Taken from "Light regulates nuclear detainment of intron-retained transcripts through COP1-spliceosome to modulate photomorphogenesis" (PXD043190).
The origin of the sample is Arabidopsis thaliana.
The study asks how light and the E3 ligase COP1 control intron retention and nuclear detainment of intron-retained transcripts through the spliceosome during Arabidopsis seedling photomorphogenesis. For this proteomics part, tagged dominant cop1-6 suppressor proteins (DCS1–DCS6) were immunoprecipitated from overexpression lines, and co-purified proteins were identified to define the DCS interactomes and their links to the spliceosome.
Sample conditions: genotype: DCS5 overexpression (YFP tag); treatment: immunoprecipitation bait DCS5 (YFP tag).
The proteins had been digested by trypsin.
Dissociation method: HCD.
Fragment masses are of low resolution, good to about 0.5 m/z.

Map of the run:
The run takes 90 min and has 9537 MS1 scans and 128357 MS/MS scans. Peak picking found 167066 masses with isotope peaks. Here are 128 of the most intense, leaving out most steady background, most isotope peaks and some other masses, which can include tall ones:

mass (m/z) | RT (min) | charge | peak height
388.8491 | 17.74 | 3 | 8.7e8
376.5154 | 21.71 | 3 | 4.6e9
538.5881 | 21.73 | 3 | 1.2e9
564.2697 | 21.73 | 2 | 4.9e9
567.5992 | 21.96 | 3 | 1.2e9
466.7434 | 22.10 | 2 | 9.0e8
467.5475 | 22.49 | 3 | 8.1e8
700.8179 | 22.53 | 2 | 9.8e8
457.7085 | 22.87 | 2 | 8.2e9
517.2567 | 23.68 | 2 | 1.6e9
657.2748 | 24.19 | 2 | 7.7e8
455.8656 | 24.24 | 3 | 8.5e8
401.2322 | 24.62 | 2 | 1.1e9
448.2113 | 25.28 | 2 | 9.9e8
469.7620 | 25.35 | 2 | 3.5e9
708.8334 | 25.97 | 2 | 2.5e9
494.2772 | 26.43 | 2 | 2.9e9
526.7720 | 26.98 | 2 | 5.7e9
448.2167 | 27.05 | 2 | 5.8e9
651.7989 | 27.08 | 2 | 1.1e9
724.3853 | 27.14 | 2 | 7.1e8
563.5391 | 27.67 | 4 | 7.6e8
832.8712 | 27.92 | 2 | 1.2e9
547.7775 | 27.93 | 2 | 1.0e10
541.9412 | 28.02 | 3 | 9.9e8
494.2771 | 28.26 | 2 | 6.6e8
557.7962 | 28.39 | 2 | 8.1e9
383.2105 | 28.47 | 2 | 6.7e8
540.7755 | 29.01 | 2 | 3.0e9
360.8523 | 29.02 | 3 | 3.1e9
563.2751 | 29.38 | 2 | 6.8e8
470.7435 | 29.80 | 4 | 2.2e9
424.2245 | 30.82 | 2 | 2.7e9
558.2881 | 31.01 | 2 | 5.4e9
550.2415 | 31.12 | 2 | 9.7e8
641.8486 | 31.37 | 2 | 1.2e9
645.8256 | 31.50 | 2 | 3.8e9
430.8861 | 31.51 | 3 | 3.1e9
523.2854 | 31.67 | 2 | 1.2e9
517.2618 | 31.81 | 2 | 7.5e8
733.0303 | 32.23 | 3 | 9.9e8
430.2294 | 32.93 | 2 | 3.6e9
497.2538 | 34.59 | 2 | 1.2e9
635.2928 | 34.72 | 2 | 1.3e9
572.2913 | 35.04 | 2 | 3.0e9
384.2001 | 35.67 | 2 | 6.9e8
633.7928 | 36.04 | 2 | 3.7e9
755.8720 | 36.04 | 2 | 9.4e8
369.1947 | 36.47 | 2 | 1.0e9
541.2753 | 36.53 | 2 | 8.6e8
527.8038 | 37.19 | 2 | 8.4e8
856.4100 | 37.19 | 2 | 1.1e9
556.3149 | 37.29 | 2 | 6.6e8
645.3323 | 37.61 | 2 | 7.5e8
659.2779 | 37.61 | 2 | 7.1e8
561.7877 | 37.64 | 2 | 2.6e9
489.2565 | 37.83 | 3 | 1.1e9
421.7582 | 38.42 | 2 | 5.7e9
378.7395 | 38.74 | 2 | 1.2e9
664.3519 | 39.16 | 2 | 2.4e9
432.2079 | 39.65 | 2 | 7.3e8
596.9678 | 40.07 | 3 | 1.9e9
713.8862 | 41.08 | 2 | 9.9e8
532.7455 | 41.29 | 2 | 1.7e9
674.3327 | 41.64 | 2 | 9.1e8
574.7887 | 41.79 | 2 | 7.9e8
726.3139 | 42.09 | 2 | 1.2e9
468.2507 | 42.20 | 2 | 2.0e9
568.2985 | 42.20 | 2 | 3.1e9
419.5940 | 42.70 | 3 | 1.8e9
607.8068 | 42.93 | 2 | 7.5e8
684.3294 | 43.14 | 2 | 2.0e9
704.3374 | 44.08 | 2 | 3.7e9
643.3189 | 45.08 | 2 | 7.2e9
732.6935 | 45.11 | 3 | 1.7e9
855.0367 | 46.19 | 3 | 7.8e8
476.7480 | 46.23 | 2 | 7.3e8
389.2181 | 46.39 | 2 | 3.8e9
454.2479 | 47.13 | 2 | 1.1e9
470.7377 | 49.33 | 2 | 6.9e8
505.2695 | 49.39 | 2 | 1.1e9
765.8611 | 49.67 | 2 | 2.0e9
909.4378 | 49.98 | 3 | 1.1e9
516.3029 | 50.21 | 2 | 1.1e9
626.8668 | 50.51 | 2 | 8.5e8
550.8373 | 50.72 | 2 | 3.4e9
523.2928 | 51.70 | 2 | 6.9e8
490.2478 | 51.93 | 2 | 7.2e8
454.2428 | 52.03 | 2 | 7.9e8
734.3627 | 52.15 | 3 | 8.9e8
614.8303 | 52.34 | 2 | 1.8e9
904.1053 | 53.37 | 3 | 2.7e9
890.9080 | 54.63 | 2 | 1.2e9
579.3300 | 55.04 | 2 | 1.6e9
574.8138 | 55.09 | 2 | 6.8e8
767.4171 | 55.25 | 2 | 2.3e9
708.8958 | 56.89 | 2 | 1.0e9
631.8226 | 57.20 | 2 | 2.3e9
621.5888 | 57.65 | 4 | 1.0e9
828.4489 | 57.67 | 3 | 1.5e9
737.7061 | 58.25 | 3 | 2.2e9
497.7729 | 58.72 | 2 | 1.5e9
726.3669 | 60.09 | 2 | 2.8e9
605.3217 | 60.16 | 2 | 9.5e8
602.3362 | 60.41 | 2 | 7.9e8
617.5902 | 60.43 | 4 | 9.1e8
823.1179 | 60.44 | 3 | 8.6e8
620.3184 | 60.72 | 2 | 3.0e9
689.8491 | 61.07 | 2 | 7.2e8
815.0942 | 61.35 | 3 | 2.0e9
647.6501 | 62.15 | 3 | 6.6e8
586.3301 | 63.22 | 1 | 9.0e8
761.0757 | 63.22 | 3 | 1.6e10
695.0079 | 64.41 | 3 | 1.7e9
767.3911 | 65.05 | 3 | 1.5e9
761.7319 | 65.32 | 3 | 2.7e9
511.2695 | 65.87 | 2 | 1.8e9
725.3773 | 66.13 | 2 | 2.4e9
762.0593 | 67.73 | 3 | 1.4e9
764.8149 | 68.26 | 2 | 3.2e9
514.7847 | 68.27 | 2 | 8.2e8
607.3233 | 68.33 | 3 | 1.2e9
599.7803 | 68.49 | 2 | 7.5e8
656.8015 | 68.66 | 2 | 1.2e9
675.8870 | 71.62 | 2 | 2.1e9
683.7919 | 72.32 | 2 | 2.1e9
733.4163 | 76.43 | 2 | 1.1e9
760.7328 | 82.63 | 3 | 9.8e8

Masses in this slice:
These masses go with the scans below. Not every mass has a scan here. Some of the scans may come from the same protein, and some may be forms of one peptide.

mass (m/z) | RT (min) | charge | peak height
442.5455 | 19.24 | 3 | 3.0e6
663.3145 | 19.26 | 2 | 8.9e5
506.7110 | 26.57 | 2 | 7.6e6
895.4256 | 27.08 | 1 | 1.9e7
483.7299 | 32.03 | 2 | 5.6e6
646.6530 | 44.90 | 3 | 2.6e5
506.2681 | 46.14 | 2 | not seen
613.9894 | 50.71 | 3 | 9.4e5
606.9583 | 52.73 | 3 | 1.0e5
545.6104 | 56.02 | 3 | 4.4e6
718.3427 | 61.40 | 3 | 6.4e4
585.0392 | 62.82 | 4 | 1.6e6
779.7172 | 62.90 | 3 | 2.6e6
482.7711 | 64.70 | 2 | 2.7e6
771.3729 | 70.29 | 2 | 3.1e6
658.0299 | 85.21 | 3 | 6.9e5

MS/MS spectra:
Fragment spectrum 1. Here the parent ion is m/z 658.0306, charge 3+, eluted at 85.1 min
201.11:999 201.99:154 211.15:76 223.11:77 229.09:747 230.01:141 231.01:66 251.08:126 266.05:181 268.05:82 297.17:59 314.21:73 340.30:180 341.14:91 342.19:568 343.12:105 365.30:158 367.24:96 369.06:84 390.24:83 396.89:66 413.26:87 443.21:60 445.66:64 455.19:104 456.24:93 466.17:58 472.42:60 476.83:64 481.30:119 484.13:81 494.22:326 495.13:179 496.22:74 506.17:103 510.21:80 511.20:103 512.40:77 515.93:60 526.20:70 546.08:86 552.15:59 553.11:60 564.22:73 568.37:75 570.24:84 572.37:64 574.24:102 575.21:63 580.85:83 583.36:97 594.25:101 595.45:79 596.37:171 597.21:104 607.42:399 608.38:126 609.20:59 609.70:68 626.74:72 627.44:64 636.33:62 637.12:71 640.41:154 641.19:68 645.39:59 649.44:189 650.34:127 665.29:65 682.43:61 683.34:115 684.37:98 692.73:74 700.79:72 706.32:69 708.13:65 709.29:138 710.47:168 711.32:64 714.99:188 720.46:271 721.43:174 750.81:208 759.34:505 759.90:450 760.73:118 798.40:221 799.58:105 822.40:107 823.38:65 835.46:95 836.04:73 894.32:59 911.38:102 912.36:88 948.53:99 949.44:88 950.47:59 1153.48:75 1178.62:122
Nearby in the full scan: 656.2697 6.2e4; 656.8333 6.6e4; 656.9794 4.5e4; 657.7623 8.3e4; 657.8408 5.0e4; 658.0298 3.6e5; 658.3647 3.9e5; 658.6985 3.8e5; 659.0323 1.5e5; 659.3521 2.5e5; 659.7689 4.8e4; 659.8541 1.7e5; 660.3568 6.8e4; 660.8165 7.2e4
Proposed sequence: DIILPPAVEIIDNTQHIA, probability 99%
From: DNA-directed RNA polymerase subunit alpha (rpoA, P56762)
Fragment matches:
201.11  a2
211.15  b2-H2O
229.09  b2
314.21  a3
340.30  y3
342.19  b3
455.19  b4
645.39  b12^2+
649.44  b6
683.34  y6
720.46  b7
759.34  y14^2+
798.40  y7
799.58  y7 13C
911.38  y8
948.53  b9

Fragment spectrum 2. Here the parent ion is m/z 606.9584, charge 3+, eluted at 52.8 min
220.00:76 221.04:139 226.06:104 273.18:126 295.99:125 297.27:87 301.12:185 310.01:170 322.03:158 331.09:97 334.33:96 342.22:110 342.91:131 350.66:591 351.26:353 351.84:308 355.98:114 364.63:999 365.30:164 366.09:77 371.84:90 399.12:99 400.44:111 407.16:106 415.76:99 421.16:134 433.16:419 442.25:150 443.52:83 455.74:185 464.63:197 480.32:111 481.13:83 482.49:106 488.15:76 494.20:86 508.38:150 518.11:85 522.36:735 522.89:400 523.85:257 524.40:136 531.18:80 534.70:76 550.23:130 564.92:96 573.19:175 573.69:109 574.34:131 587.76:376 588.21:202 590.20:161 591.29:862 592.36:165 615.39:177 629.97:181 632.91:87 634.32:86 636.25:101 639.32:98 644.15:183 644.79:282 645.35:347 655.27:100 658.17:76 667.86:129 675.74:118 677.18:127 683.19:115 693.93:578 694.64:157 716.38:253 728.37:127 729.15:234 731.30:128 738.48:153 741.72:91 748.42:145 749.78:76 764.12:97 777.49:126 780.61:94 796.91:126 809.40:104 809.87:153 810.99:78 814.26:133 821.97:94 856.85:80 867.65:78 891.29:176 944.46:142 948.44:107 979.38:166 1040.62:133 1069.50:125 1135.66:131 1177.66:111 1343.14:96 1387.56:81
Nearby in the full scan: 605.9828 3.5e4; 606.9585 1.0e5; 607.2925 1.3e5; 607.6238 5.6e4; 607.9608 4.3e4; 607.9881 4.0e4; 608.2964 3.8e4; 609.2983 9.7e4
Proposed sequence: YRGVDHLSDMLVHYN, probability 99%
From: Ubiquitin C-terminal hydrolase 12 (UBP12, Q9FPT1) (or a close relative)
Fragment matches:
295.99  y2
364.63  b6^2+
421.16  b7^2+
433.16  y3
464.63  b8^2+
522.36  b9^2+
573.19  b5-H2O
587.76  b10^2+
591.29  b5
592.36  b5 13C
645.35  y5
693.93  b12^2+
728.37  b6
891.29  y7

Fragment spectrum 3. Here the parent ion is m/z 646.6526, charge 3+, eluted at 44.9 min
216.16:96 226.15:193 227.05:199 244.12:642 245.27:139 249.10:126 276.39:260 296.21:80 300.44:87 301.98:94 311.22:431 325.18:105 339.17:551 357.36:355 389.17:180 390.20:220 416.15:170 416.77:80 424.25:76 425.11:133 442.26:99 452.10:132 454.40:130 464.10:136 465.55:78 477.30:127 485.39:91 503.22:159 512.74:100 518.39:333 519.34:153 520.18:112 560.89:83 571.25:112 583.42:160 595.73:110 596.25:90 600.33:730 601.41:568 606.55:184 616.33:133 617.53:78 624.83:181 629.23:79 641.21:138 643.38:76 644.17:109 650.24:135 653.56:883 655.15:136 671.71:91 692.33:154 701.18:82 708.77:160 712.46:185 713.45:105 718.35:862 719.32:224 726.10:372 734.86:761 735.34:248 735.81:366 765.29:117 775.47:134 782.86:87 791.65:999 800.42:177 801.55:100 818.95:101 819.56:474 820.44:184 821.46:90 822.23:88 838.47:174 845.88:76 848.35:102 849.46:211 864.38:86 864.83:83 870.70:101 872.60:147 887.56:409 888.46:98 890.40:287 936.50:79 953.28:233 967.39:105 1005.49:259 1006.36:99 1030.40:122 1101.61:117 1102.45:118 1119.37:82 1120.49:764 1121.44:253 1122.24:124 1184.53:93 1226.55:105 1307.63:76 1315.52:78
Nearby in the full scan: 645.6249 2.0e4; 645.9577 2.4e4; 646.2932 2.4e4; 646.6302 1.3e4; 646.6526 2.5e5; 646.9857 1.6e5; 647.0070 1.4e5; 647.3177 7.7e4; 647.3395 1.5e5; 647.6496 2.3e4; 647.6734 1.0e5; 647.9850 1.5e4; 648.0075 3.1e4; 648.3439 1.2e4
Proposed sequence: ENILYGKDDATAEEITR, probability 99%
From: Phosphatidylserine decarboxylase proenzyme 2 (PSD2, A0A7G2F3P2)
Fragment matches:
216.16  a2
226.15  b2-H2O
227.05  b2-NH3
244.12  b2
339.17  b3-H2O
357.36  b3
389.17  y3
503.22  y9^2+
518.39  y4
519.34  y4 13C
624.83  y11^2+
629.23  y5-H2O
653.56  y12^2+
718.35  y6
719.32  y6 13C
734.86  y13^2+
775.47  b14^2+
791.65  y14^2+
800.42  b7-H2O
801.55  b7-H2O 13C
819.56  y7
820.44  y7 13C
848.35  y15^2+
890.40  y8
1005.49  y9
1006.36  y9 13C
1120.49  y10
1121.44  y10 13C

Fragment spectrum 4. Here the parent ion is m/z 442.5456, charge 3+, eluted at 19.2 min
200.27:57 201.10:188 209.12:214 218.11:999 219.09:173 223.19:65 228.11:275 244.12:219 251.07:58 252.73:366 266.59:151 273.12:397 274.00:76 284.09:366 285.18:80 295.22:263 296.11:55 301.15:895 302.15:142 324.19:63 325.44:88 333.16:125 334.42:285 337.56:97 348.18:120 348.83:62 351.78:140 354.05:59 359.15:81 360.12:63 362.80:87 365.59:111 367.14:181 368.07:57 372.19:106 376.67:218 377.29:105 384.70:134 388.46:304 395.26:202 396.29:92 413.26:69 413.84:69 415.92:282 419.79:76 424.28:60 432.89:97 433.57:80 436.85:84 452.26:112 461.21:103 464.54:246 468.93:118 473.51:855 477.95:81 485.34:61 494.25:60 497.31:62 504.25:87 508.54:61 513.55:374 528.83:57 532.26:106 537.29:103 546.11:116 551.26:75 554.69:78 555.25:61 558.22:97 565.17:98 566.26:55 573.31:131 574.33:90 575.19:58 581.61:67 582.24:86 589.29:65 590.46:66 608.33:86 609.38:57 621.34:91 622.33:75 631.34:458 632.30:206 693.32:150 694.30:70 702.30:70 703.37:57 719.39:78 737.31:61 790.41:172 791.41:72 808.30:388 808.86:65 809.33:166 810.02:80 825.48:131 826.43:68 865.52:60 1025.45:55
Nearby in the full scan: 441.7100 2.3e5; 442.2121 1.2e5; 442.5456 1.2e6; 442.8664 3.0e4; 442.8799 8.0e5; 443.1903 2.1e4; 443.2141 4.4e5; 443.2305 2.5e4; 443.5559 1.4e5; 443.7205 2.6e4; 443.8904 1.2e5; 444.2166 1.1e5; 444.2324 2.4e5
Proposed sequence: YHAEGHGLQDAK, probability 99%
From: Ubiquitin C-terminal hydrolase 12 (UBP12, Q9FPT1)
Fragment matches:
201.10  y2-NH3
218.11  y2
273.12  a2
301.15  b2
333.16  y3
348.18  b6^2+
372.19  b3
376.67  b7^2+
384.70  y7^2+
388.46  y11^3+
413.26  y8^2+
436.85  precursor-H2O^3+
461.21  y4
477.95  y9^2+
497.31  b9^2+
513.55  y10^2+
558.22  b5
590.46  b11^2+
631.34  y6
632.30  y6 13C
825.48  y8
826.43  y8 13C
865.52  b8
1025.45  y10

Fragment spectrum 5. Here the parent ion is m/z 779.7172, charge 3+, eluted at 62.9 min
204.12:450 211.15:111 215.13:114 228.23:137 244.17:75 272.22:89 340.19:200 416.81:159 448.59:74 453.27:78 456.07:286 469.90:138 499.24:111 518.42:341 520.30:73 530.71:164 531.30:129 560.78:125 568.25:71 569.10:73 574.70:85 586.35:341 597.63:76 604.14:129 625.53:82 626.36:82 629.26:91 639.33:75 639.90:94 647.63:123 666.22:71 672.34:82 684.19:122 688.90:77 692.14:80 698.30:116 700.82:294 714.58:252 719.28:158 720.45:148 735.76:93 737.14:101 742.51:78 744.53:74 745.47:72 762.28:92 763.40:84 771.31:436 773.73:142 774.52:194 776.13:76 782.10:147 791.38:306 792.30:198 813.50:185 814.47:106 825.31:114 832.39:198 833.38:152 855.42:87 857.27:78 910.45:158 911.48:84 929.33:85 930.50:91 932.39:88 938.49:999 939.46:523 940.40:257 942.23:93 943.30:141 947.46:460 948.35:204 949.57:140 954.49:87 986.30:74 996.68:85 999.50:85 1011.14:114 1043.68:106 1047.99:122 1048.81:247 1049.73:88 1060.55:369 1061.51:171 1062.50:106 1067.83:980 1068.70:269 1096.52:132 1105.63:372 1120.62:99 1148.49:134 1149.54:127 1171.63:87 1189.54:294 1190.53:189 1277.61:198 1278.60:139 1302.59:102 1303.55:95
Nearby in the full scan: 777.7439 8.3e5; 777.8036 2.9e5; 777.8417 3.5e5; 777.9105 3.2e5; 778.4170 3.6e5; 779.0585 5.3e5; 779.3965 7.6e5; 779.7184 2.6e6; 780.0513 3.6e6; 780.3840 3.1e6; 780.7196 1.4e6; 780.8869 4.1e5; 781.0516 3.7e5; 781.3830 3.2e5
Proposed sequence: INDRYEFPLELDLDREDGK, probability 99%
From: Ubiquitin C-terminal hydrolase 12 (UBP12, Q9FPT1)
Fragment matches:
204.12  y2
211.15  b2-NH3
228.23  b2
416.81  y7^2+
469.90  b7^2+
499.24  b4
518.42  b8^2+
530.71  y9^2+
574.70  b9^2+
586.35  y5-H2O or y10-H2O^2+
639.33  b10^2+
700.82  y12^2+
719.28  y6
744.53  b12-H2O^2+
791.38  b6
792.30  b6 13C
832.39  y7
910.45  a7
938.49  b7
939.46  b7 13C
947.46  y8
948.35  y8 13C
1060.55  y9
1061.51  y9 13C
1067.83  b17^2+
1148.49  b9
1189.54  y10
1190.53  y10 13C
1277.61  b10
1278.60  b10 13C
1302.59  y11
1303.55  y11 13C

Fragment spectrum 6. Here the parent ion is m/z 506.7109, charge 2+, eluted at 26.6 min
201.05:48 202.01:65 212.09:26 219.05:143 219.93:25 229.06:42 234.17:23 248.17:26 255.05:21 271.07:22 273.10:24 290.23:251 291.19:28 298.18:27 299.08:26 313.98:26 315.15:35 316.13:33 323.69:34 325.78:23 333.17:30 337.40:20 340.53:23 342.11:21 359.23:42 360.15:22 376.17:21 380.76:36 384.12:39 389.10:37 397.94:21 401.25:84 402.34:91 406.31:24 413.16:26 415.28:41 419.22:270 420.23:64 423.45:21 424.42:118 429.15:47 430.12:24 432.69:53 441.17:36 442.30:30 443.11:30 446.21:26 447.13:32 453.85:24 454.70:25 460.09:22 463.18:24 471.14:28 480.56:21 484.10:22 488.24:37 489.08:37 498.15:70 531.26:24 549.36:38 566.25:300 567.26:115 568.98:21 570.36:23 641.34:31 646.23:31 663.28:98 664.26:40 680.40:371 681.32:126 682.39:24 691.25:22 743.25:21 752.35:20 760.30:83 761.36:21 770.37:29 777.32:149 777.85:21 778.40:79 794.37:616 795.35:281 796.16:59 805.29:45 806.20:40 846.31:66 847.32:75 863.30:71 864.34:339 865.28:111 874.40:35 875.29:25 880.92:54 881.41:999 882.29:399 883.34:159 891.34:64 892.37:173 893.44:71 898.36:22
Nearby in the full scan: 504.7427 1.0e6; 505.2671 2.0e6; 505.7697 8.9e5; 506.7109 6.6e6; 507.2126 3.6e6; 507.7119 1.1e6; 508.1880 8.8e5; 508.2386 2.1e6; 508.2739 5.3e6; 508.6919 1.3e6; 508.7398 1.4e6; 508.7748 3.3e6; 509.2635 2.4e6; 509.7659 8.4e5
Proposed sequence: MSNNFEDR, probability 99%
From: DNA-directed RNA polymerase subunit alpha (rpoA, P56762)
Fragment matches:
201.05  b2-H2O
219.05  b2
273.10  y2-NH3
290.23  y2
315.15  b3-H2O
333.17  b3
401.25  y3-H2O
419.22  y3
420.23  y3 13C
429.15  b4-H2O
447.13  b4
566.25  y4
567.26  y4 13C
663.28  y5-NH3
664.26  y5-NH3 13C
680.40  y5
681.32  y5 13C
777.32  y6-NH3
794.37  y6
795.35  y6 13C
864.34  y7-NH3
865.28  y7-NH3 13C
881.41  y7
882.29  y7 13C

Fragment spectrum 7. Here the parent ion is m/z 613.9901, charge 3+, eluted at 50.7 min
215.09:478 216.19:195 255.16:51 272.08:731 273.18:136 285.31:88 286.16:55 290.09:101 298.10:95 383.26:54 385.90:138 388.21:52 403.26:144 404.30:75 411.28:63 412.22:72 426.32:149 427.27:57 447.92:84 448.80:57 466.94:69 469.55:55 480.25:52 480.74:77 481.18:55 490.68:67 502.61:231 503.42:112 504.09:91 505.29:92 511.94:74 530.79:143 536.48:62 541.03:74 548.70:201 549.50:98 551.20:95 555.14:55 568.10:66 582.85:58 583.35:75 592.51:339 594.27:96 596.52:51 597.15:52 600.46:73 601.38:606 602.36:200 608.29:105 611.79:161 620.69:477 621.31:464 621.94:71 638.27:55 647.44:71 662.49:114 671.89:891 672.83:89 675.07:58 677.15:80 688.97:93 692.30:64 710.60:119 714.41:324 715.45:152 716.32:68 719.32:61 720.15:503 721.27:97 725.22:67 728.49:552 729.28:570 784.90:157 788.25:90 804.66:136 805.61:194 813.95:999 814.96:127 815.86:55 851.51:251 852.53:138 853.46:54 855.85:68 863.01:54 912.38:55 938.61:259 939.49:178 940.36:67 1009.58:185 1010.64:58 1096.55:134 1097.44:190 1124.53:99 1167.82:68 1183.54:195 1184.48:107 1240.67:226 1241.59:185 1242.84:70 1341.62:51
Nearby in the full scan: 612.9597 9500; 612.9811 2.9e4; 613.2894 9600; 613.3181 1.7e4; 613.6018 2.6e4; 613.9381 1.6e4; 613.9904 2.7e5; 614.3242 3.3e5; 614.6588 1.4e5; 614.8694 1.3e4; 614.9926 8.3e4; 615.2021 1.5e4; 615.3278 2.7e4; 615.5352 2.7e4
Proposed sequence: DVGLNTGSSASHIVVIDR, probability 99%
From: Phosphatidylserine decarboxylase proenzyme 2 (PSD2, A0A7G2F3P2)
Fragment matches:
215.09  b2
272.08  b3
290.09  y2
403.26  y3
426.32  y7^2+
447.92  y13^3+
481.18  b5-H2O
505.29  y9^2+
548.70  y10^2+
592.51  y11^2+
601.38  y5
602.36  y5 13C
608.29  precursor-H2O^3+
621.31  y12^2+
662.49  y13-H2O^2+
710.60  b15-H2O^2+
714.41  y6
715.45  y6 13C
728.49  y14^2+
784.90  y15^2+
851.51  y7
852.53  y7 13C
863.01  y17^2+
938.61  y8
939.49  y8 13C
1009.58  y9
1010.64  y9 13C
1096.55  y10
1183.54  y11
1184.48  y11 13C
1240.67  y12
1241.59  y12 13C
1341.62  y13

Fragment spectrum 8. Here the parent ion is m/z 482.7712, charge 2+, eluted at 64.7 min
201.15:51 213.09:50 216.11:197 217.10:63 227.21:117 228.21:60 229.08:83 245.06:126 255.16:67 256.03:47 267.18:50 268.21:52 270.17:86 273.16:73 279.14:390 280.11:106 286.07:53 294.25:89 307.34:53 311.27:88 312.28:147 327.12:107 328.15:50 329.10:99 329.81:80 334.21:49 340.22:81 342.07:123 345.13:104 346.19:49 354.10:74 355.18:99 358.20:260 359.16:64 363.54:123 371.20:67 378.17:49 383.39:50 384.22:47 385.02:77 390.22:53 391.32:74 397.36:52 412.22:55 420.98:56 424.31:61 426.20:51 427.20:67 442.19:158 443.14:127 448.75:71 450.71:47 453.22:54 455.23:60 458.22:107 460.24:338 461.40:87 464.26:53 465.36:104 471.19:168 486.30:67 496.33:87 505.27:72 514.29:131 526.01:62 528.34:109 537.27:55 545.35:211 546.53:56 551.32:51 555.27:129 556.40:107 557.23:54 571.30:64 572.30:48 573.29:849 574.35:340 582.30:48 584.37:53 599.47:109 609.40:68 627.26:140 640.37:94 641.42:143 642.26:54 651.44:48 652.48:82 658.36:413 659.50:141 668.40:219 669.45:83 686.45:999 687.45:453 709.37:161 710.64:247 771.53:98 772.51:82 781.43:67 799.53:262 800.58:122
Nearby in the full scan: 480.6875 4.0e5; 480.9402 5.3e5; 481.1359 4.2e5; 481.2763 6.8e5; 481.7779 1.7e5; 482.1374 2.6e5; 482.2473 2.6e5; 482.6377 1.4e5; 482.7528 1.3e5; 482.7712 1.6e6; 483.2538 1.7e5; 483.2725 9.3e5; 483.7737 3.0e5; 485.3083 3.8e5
Proposed sequence: SKEDILLF, probability 99%
From: Ubiquitin C-terminal hydrolase 12 (UBP12, Q9FPT1)
Fragment matches:
216.11  b2
279.14  y2
327.12  b3-H2O
345.13  b3
442.19  b4-H2O
460.24  b4
461.40  b4 13C
505.27  y4
555.27  b5-H2O
573.29  b5
574.35  b5 13C
668.40  b6-H2O
669.45  b6-H2O 13C
686.45  b6
687.45  b6 13C
781.43  b7-H2O
799.53  b7
800.58  b7 13C

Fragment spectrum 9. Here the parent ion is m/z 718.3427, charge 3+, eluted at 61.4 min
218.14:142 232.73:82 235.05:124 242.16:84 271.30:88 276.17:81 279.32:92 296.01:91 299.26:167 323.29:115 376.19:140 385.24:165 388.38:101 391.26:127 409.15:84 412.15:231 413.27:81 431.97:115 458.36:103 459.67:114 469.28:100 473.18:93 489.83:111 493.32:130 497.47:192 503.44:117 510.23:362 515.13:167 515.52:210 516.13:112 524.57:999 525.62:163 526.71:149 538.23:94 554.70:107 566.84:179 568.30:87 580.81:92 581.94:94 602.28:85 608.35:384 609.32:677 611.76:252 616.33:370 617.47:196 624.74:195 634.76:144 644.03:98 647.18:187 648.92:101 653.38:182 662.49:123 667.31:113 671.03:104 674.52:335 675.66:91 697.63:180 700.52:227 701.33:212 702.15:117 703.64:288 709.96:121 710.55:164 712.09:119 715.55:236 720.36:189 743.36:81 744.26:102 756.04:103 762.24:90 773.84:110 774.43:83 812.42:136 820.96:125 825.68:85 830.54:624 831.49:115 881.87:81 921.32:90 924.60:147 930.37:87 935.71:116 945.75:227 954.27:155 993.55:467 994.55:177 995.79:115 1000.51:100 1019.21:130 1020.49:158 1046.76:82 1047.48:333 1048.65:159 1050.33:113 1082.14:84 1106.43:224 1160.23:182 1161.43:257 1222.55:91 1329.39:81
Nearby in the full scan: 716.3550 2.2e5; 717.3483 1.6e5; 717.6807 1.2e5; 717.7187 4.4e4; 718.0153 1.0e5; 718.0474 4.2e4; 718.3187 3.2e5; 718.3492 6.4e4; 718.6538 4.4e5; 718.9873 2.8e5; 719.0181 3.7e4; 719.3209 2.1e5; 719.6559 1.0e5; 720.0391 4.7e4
Proposed sequence: DQEHPHSSEIYDVIDGLAK, probability 99%
From: Pentatricopeptide repeat-containing protein At3g22150, chloroplastic (PCMP-E95, Q9LIE7)
Fragment matches:
218.14  y2
388.38  y4
497.47  y9^2+
503.44  y5
510.23  b4
524.57  b9^2+
580.81  b10^2+
608.35  b16^3+
609.32  y11-H2O^2+
616.33  y6
617.47  y6 13C
715.55  y7
744.26  b6
773.84  y14^2+
830.54  y8
831.49  y8 13C
993.55  y9
994.55  y9 13C
1047.48  b9
1048.65  b9 13C

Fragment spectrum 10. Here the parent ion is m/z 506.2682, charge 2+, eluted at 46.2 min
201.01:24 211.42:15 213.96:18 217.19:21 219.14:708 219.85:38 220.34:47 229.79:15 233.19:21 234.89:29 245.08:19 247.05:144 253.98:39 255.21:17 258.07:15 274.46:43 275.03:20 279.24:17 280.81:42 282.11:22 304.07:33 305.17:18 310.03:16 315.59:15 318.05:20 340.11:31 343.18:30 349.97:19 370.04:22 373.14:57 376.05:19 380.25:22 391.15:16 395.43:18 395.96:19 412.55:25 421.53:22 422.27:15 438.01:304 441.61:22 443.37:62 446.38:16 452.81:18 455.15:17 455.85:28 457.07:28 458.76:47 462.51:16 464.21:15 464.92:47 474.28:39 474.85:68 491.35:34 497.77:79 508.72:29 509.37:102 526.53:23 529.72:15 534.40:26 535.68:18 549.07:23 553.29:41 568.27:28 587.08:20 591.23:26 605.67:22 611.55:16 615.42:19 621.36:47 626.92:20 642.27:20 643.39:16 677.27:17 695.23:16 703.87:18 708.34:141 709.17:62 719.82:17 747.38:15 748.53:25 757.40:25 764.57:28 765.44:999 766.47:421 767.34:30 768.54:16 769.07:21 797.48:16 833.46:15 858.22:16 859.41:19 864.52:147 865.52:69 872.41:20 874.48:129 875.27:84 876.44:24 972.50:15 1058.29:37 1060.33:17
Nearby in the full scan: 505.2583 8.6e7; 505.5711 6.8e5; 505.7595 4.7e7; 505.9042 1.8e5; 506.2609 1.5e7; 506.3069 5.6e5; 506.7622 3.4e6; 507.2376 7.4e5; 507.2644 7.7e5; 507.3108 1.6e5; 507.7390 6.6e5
Proposed sequence: M[+15.9949]VGSISFVR, probability 99%
From: Phosphatidylserine decarboxylase proenzyme 2 (PSD2, A0A7G2F3P2)
Fragment matches:
219.14  a2
247.05  b2
304.07  b3
373.14  b4-H2O
491.35  y4-NH3
591.23  b6
621.36  y5
708.34  y6
709.17  y6 13C
765.44  y7
766.47  y7 13C
864.52  y8
865.52  y8 13C

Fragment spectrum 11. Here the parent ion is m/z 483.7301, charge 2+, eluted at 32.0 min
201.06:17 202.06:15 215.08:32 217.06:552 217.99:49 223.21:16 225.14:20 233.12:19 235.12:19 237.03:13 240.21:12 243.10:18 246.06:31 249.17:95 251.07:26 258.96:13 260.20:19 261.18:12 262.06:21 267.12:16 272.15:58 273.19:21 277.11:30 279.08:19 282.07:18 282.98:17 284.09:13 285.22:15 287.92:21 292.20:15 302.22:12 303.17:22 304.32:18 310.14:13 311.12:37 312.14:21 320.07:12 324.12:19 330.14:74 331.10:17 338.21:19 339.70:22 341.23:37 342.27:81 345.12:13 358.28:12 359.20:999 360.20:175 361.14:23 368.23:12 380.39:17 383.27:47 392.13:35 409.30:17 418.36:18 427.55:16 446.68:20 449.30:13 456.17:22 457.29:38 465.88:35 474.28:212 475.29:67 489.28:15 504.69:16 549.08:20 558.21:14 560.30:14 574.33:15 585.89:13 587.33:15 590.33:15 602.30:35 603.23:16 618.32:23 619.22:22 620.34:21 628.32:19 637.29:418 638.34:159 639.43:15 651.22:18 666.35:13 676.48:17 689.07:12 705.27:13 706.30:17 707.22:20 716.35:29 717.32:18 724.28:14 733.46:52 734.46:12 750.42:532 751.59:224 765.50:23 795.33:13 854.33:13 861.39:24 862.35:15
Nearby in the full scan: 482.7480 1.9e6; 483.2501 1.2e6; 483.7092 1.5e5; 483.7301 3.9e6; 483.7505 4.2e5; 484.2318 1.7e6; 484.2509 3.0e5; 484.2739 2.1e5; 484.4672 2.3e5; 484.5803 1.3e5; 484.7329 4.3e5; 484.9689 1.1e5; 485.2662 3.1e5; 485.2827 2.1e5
Proposed sequence: SELYDPSR, probability 99%
From: Ubiquitin C-terminal hydrolase 12 (UBP12, Q9FPT1)
Fragment matches:
217.06  b2
262.06  y2
330.14  b3
341.23  y3-H2O
342.27  y3-NH3
359.20  y3
360.20  y3 13C
456.17  y4-H2O
457.29  y4-NH3
474.28  y4
637.29  y5
638.34  y5 13C
750.42  y6
751.59  y6 13C
861.39  y7-H2O

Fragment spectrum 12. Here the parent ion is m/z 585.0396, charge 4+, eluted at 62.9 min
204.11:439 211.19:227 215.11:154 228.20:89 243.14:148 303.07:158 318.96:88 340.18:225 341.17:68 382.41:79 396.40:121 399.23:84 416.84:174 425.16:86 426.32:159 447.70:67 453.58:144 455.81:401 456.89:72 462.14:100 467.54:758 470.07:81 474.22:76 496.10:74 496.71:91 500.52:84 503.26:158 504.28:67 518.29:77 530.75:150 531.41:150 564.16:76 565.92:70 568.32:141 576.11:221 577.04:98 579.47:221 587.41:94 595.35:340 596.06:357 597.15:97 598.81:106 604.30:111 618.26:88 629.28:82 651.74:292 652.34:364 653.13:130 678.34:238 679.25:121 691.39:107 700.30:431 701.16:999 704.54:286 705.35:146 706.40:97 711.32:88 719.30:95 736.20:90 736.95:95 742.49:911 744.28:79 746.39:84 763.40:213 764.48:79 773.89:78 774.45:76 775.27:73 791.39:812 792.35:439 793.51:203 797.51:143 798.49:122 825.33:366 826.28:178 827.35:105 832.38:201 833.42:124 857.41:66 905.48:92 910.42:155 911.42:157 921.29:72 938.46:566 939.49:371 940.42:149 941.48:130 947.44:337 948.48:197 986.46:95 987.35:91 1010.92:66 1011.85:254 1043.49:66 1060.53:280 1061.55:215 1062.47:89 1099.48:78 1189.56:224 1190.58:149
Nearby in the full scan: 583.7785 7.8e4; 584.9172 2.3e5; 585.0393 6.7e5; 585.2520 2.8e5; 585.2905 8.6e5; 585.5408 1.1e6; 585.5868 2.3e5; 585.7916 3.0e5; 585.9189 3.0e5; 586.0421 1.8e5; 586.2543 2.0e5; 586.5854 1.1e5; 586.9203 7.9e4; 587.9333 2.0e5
Same neutral mass as scan 5, in a different charge state and at about the same time. Shared peaks include scan 5's y2, y6, y7, y7^2+, y8, y9, y9^2+ and y10.
Proposed sequence: INDRYEFPLELDLDREDGK, probability 99%
From: Ubiquitin C-terminal hydrolase 12 (UBP12, Q9FPT1)
Fragment matches:
204.11  y2
228.20  b2
396.40  b6^2+
416.84  y7^2+
467.54  y12^3+
474.22  y8^2+
518.29  b8^2+
530.75  y9^2+
565.92  b9-H2O^2+
595.35  y10^2+
604.30  y5
651.74  y11^2+
700.30  y12^2+
719.30  y6
744.28  b12-H2O^2+
763.40  a6
773.89  y13^2+
791.39  b6
792.35  b6 13C
832.38  y7
833.42  y7 13C
910.42  a7
938.46  b7
939.49  b7 13C
947.44  y8
948.48  y8 13C
1043.49  y9-NH3
1060.53  y9
1061.55  y9 13C
1189.56  y10
1190.58  y10 13C

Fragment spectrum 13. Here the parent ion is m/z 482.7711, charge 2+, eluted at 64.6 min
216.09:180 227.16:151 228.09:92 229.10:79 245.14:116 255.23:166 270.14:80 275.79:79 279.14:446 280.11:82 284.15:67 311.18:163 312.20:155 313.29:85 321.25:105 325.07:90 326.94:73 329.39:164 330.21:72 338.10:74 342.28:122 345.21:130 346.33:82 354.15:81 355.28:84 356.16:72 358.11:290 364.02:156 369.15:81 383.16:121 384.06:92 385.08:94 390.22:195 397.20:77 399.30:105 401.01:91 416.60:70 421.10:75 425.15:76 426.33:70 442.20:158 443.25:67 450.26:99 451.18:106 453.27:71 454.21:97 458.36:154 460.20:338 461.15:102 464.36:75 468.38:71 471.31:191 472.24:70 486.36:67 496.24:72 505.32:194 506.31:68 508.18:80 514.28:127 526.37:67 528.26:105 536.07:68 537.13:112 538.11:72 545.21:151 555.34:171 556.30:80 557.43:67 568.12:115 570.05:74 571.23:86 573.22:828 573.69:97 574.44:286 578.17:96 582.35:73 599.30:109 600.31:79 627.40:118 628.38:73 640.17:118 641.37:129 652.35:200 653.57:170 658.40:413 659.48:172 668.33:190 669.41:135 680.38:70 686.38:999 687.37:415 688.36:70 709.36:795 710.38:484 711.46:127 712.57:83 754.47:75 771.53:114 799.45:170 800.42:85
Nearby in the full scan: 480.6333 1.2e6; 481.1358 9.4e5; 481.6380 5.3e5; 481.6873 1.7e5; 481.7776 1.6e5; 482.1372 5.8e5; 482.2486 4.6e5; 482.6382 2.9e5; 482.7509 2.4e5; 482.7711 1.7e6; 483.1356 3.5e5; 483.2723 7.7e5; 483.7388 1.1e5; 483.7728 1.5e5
Same precursor as scan 8 and at about the same time. The peaks in common include that scan's b2, b3, b4, b5, b6, b7, y2 and y4.
Proposed sequence: SKEDILLF, probability 98%
From: Ubiquitin C-terminal hydrolase 12 (UBP12, Q9FPT1)
Fragment matches:
216.09  b2
279.14  y2
345.21  b3
442.20  b4-H2O
460.20  b4
461.15  b4 13C
505.32  y4
506.31  y4 13C
573.22  b5
668.33  b6-H2O
686.38  b6
687.37  b6 13C
799.45  b7
800.42  b7 13C

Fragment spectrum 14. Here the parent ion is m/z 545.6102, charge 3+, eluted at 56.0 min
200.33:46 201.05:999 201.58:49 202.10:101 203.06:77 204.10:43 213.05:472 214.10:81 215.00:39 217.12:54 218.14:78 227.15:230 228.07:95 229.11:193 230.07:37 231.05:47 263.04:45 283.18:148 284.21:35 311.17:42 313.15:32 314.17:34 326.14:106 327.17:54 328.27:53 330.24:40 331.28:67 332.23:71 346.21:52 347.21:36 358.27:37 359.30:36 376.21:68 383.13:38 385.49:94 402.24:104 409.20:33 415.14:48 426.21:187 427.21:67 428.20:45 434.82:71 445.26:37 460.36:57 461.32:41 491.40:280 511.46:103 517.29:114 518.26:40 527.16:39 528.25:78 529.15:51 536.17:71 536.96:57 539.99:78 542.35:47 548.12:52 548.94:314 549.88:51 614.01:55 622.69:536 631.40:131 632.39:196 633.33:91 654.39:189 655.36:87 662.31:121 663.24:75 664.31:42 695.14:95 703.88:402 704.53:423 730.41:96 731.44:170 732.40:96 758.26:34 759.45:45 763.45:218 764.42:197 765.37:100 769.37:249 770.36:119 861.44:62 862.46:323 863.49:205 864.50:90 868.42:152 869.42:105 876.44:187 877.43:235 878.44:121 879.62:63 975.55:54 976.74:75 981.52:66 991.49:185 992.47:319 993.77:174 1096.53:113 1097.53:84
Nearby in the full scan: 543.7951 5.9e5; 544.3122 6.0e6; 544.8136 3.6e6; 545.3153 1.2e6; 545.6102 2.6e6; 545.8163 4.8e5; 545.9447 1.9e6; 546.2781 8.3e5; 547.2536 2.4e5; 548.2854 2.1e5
Proposed sequence: DIYFDLVDHDKVR, probability 99%
From: Ubiquitin C-terminal hydrolase 12 (UBP12, Q9FPT1)
Fragment matches:
201.05  a2
229.11  b2
385.49  y6^2+
402.24  y3
434.82  y7^2+
491.40  y8^2+ or b8^2+
517.29  y4
518.26  y4 13C
548.94  y9^2+
622.69  y10^2+
654.39  y5
655.36  y5 13C
703.88  y11^2+
769.37  y6
770.36  y6 13C
868.42  y7
869.42  y7 13C
1096.53  y9
1097.53  y9 13C

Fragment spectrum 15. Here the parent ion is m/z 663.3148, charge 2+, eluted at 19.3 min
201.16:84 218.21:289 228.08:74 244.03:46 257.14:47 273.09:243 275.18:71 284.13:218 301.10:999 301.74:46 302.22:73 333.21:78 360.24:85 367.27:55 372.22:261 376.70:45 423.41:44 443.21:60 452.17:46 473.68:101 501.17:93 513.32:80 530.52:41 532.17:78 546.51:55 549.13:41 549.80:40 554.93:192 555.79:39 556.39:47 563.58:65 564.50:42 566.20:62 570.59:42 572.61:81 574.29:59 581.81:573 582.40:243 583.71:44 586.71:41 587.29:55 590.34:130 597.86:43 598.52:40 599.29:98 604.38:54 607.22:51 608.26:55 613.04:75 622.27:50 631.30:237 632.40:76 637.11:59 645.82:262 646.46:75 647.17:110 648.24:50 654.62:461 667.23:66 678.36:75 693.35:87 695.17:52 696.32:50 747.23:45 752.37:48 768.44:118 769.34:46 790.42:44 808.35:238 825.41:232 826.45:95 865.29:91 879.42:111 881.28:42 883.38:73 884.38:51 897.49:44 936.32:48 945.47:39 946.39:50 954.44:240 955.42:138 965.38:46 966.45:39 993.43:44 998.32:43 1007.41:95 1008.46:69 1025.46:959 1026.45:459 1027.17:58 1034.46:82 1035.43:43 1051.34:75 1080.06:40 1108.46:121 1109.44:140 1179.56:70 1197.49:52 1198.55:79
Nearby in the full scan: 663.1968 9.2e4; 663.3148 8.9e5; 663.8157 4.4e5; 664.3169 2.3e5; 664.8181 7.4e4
The same neutral mass as scan 4, in a different charge state and at about the same time. Recurring here: that scan's b3, b8, b11^2+, y2, y3, y6, y8 and y10.
Proposed sequence: YHAEGHGLQDAK, probability 99%
From: Ubiquitin C-terminal hydrolase 12 (UBP12, Q9FPT1)
Fragment matches:
201.16  y2-NH3
218.21  y2
273.09  a2
284.13  b2-NH3
301.10  b2
333.21  y3
372.22  b3
443.21  y4-H2O
501.17  b4
554.93  b10^2+
556.39  y5-H2O
574.29  y5
581.81  y11^2+
590.34  b11^2+
631.30  y6
632.40  y6 13C
654.62  precursor-H2O^2+
667.23  a6
752.37  b7
768.44  y7
769.34  y7 13C
808.35  y8-NH3
825.41  y8
826.45  y8 13C
865.29  b8
954.44  y9
955.42  y9 13C
993.43  b9
1007.41  y10-H2O
1025.46  y10
1026.45  y10 13C
1108.46  b10
1179.56  b11

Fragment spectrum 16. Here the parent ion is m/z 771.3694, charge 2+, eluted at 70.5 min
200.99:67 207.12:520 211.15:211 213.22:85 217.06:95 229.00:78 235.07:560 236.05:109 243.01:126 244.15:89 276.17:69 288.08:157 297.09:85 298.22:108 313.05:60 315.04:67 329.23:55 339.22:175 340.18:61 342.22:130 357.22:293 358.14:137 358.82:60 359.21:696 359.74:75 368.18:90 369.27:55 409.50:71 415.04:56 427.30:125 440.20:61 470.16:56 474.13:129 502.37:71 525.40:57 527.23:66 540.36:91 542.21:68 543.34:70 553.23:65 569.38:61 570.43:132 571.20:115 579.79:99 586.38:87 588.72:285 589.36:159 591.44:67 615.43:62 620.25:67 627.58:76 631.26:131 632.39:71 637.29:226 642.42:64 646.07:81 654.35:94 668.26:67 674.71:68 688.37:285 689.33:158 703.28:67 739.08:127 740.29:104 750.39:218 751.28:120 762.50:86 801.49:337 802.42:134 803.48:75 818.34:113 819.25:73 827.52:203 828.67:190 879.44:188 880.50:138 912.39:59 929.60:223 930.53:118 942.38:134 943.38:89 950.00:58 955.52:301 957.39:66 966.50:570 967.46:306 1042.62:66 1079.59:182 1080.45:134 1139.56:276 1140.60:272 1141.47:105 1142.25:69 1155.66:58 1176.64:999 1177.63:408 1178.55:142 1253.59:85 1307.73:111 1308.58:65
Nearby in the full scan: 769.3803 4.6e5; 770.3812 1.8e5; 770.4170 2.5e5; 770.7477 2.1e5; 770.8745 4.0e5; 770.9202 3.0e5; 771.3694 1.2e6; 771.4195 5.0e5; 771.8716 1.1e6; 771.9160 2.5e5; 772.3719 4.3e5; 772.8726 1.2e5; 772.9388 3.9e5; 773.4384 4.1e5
Relative to scan 11, the neutral mass is about 575.28 Da heavier. Shared peaks include that scan's y3, y4, y5 and y6.
Proposed sequence: SFMPLSELYDPSR, probability 99%
From: Ubiquitin C-terminal hydrolase 12 (UBP12, Q9FPT1)
Fragment matches:
207.12  a2
217.06  b2-H2O
235.07  b2
342.22  y3-NH3
359.21  y3
440.20  y7^2+
474.13  y4
540.36  y9^2+
620.25  y5-NH3
637.29  y5
654.35  y11^2+
750.39  y6
751.28  y6 13C
762.50  precursor-H2O^2+
879.44  y7
966.50  y8
967.46  y8 13C
1079.59  y9
1080.45  y9 13C
1176.64  y10
1177.63  y10 13C
1307.73  y11
1308.58  y11 13C

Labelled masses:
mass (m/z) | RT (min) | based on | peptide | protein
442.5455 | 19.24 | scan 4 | YHAEGHGLQDAK | UBP12
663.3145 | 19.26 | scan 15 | YHAEGHGLQDAK | UBP12
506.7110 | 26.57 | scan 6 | MSNNFEDR | rpoA
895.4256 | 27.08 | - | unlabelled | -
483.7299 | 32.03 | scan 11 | SELYDPSR | UBP12
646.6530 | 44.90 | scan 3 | ENILYGKDDATAEEITR | PSD2
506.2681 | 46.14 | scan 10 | M[+15.9949]VGSISFVR | PSD2
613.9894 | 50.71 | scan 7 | DVGLNTGSSASHIVVIDR | PSD2
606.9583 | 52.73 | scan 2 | YRGVDHLSDMLVHYN | UBP12 (or a close relative)
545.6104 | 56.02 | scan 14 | DIYFDLVDHDKVR | UBP12
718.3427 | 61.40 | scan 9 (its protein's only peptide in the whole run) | DQEHPHSSEIYDVIDGLAK | PCMP-E95 (rests on one peptide)
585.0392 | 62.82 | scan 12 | INDRYEFPLELDLDREDGK | UBP12
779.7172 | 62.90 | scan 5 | INDRYEFPLELDLDREDGK | UBP12
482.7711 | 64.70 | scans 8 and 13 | SKEDILLF | UBP12
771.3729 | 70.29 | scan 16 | SFMPLSELYDPSR | UBP12
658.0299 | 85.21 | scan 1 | DIILPPAVEIIDNTQHIA | rpoA

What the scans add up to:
- Scans 1 and 6: 2 peptides of DNA-directed RNA polymerase subunit alpha (rpoA, P56762). These scans cover residues 120-137 and 161-168 of its 329 residues.
- Scans 2, 4, 5, 8, 11, 12, 13, 14, 15 and 16: 7 peptides of Ubiquitin C-terminal hydrolase 12 (UBP12, Q9FPT1). These scans cover residues 153-165, 365-376, 407-425, 585-597, 688-695 and 865-879 of its 1116 residues. 1 of the peptides could also come from a close relative.
- Scans 3, 7 and 10: 3 peptides of Phosphatidylserine decarboxylase proenzyme 2 (PSD2, A0A7G2F3P2). These scans cover residues 455-471, 1526-1543 and 1773-1781 of its 2192 residues.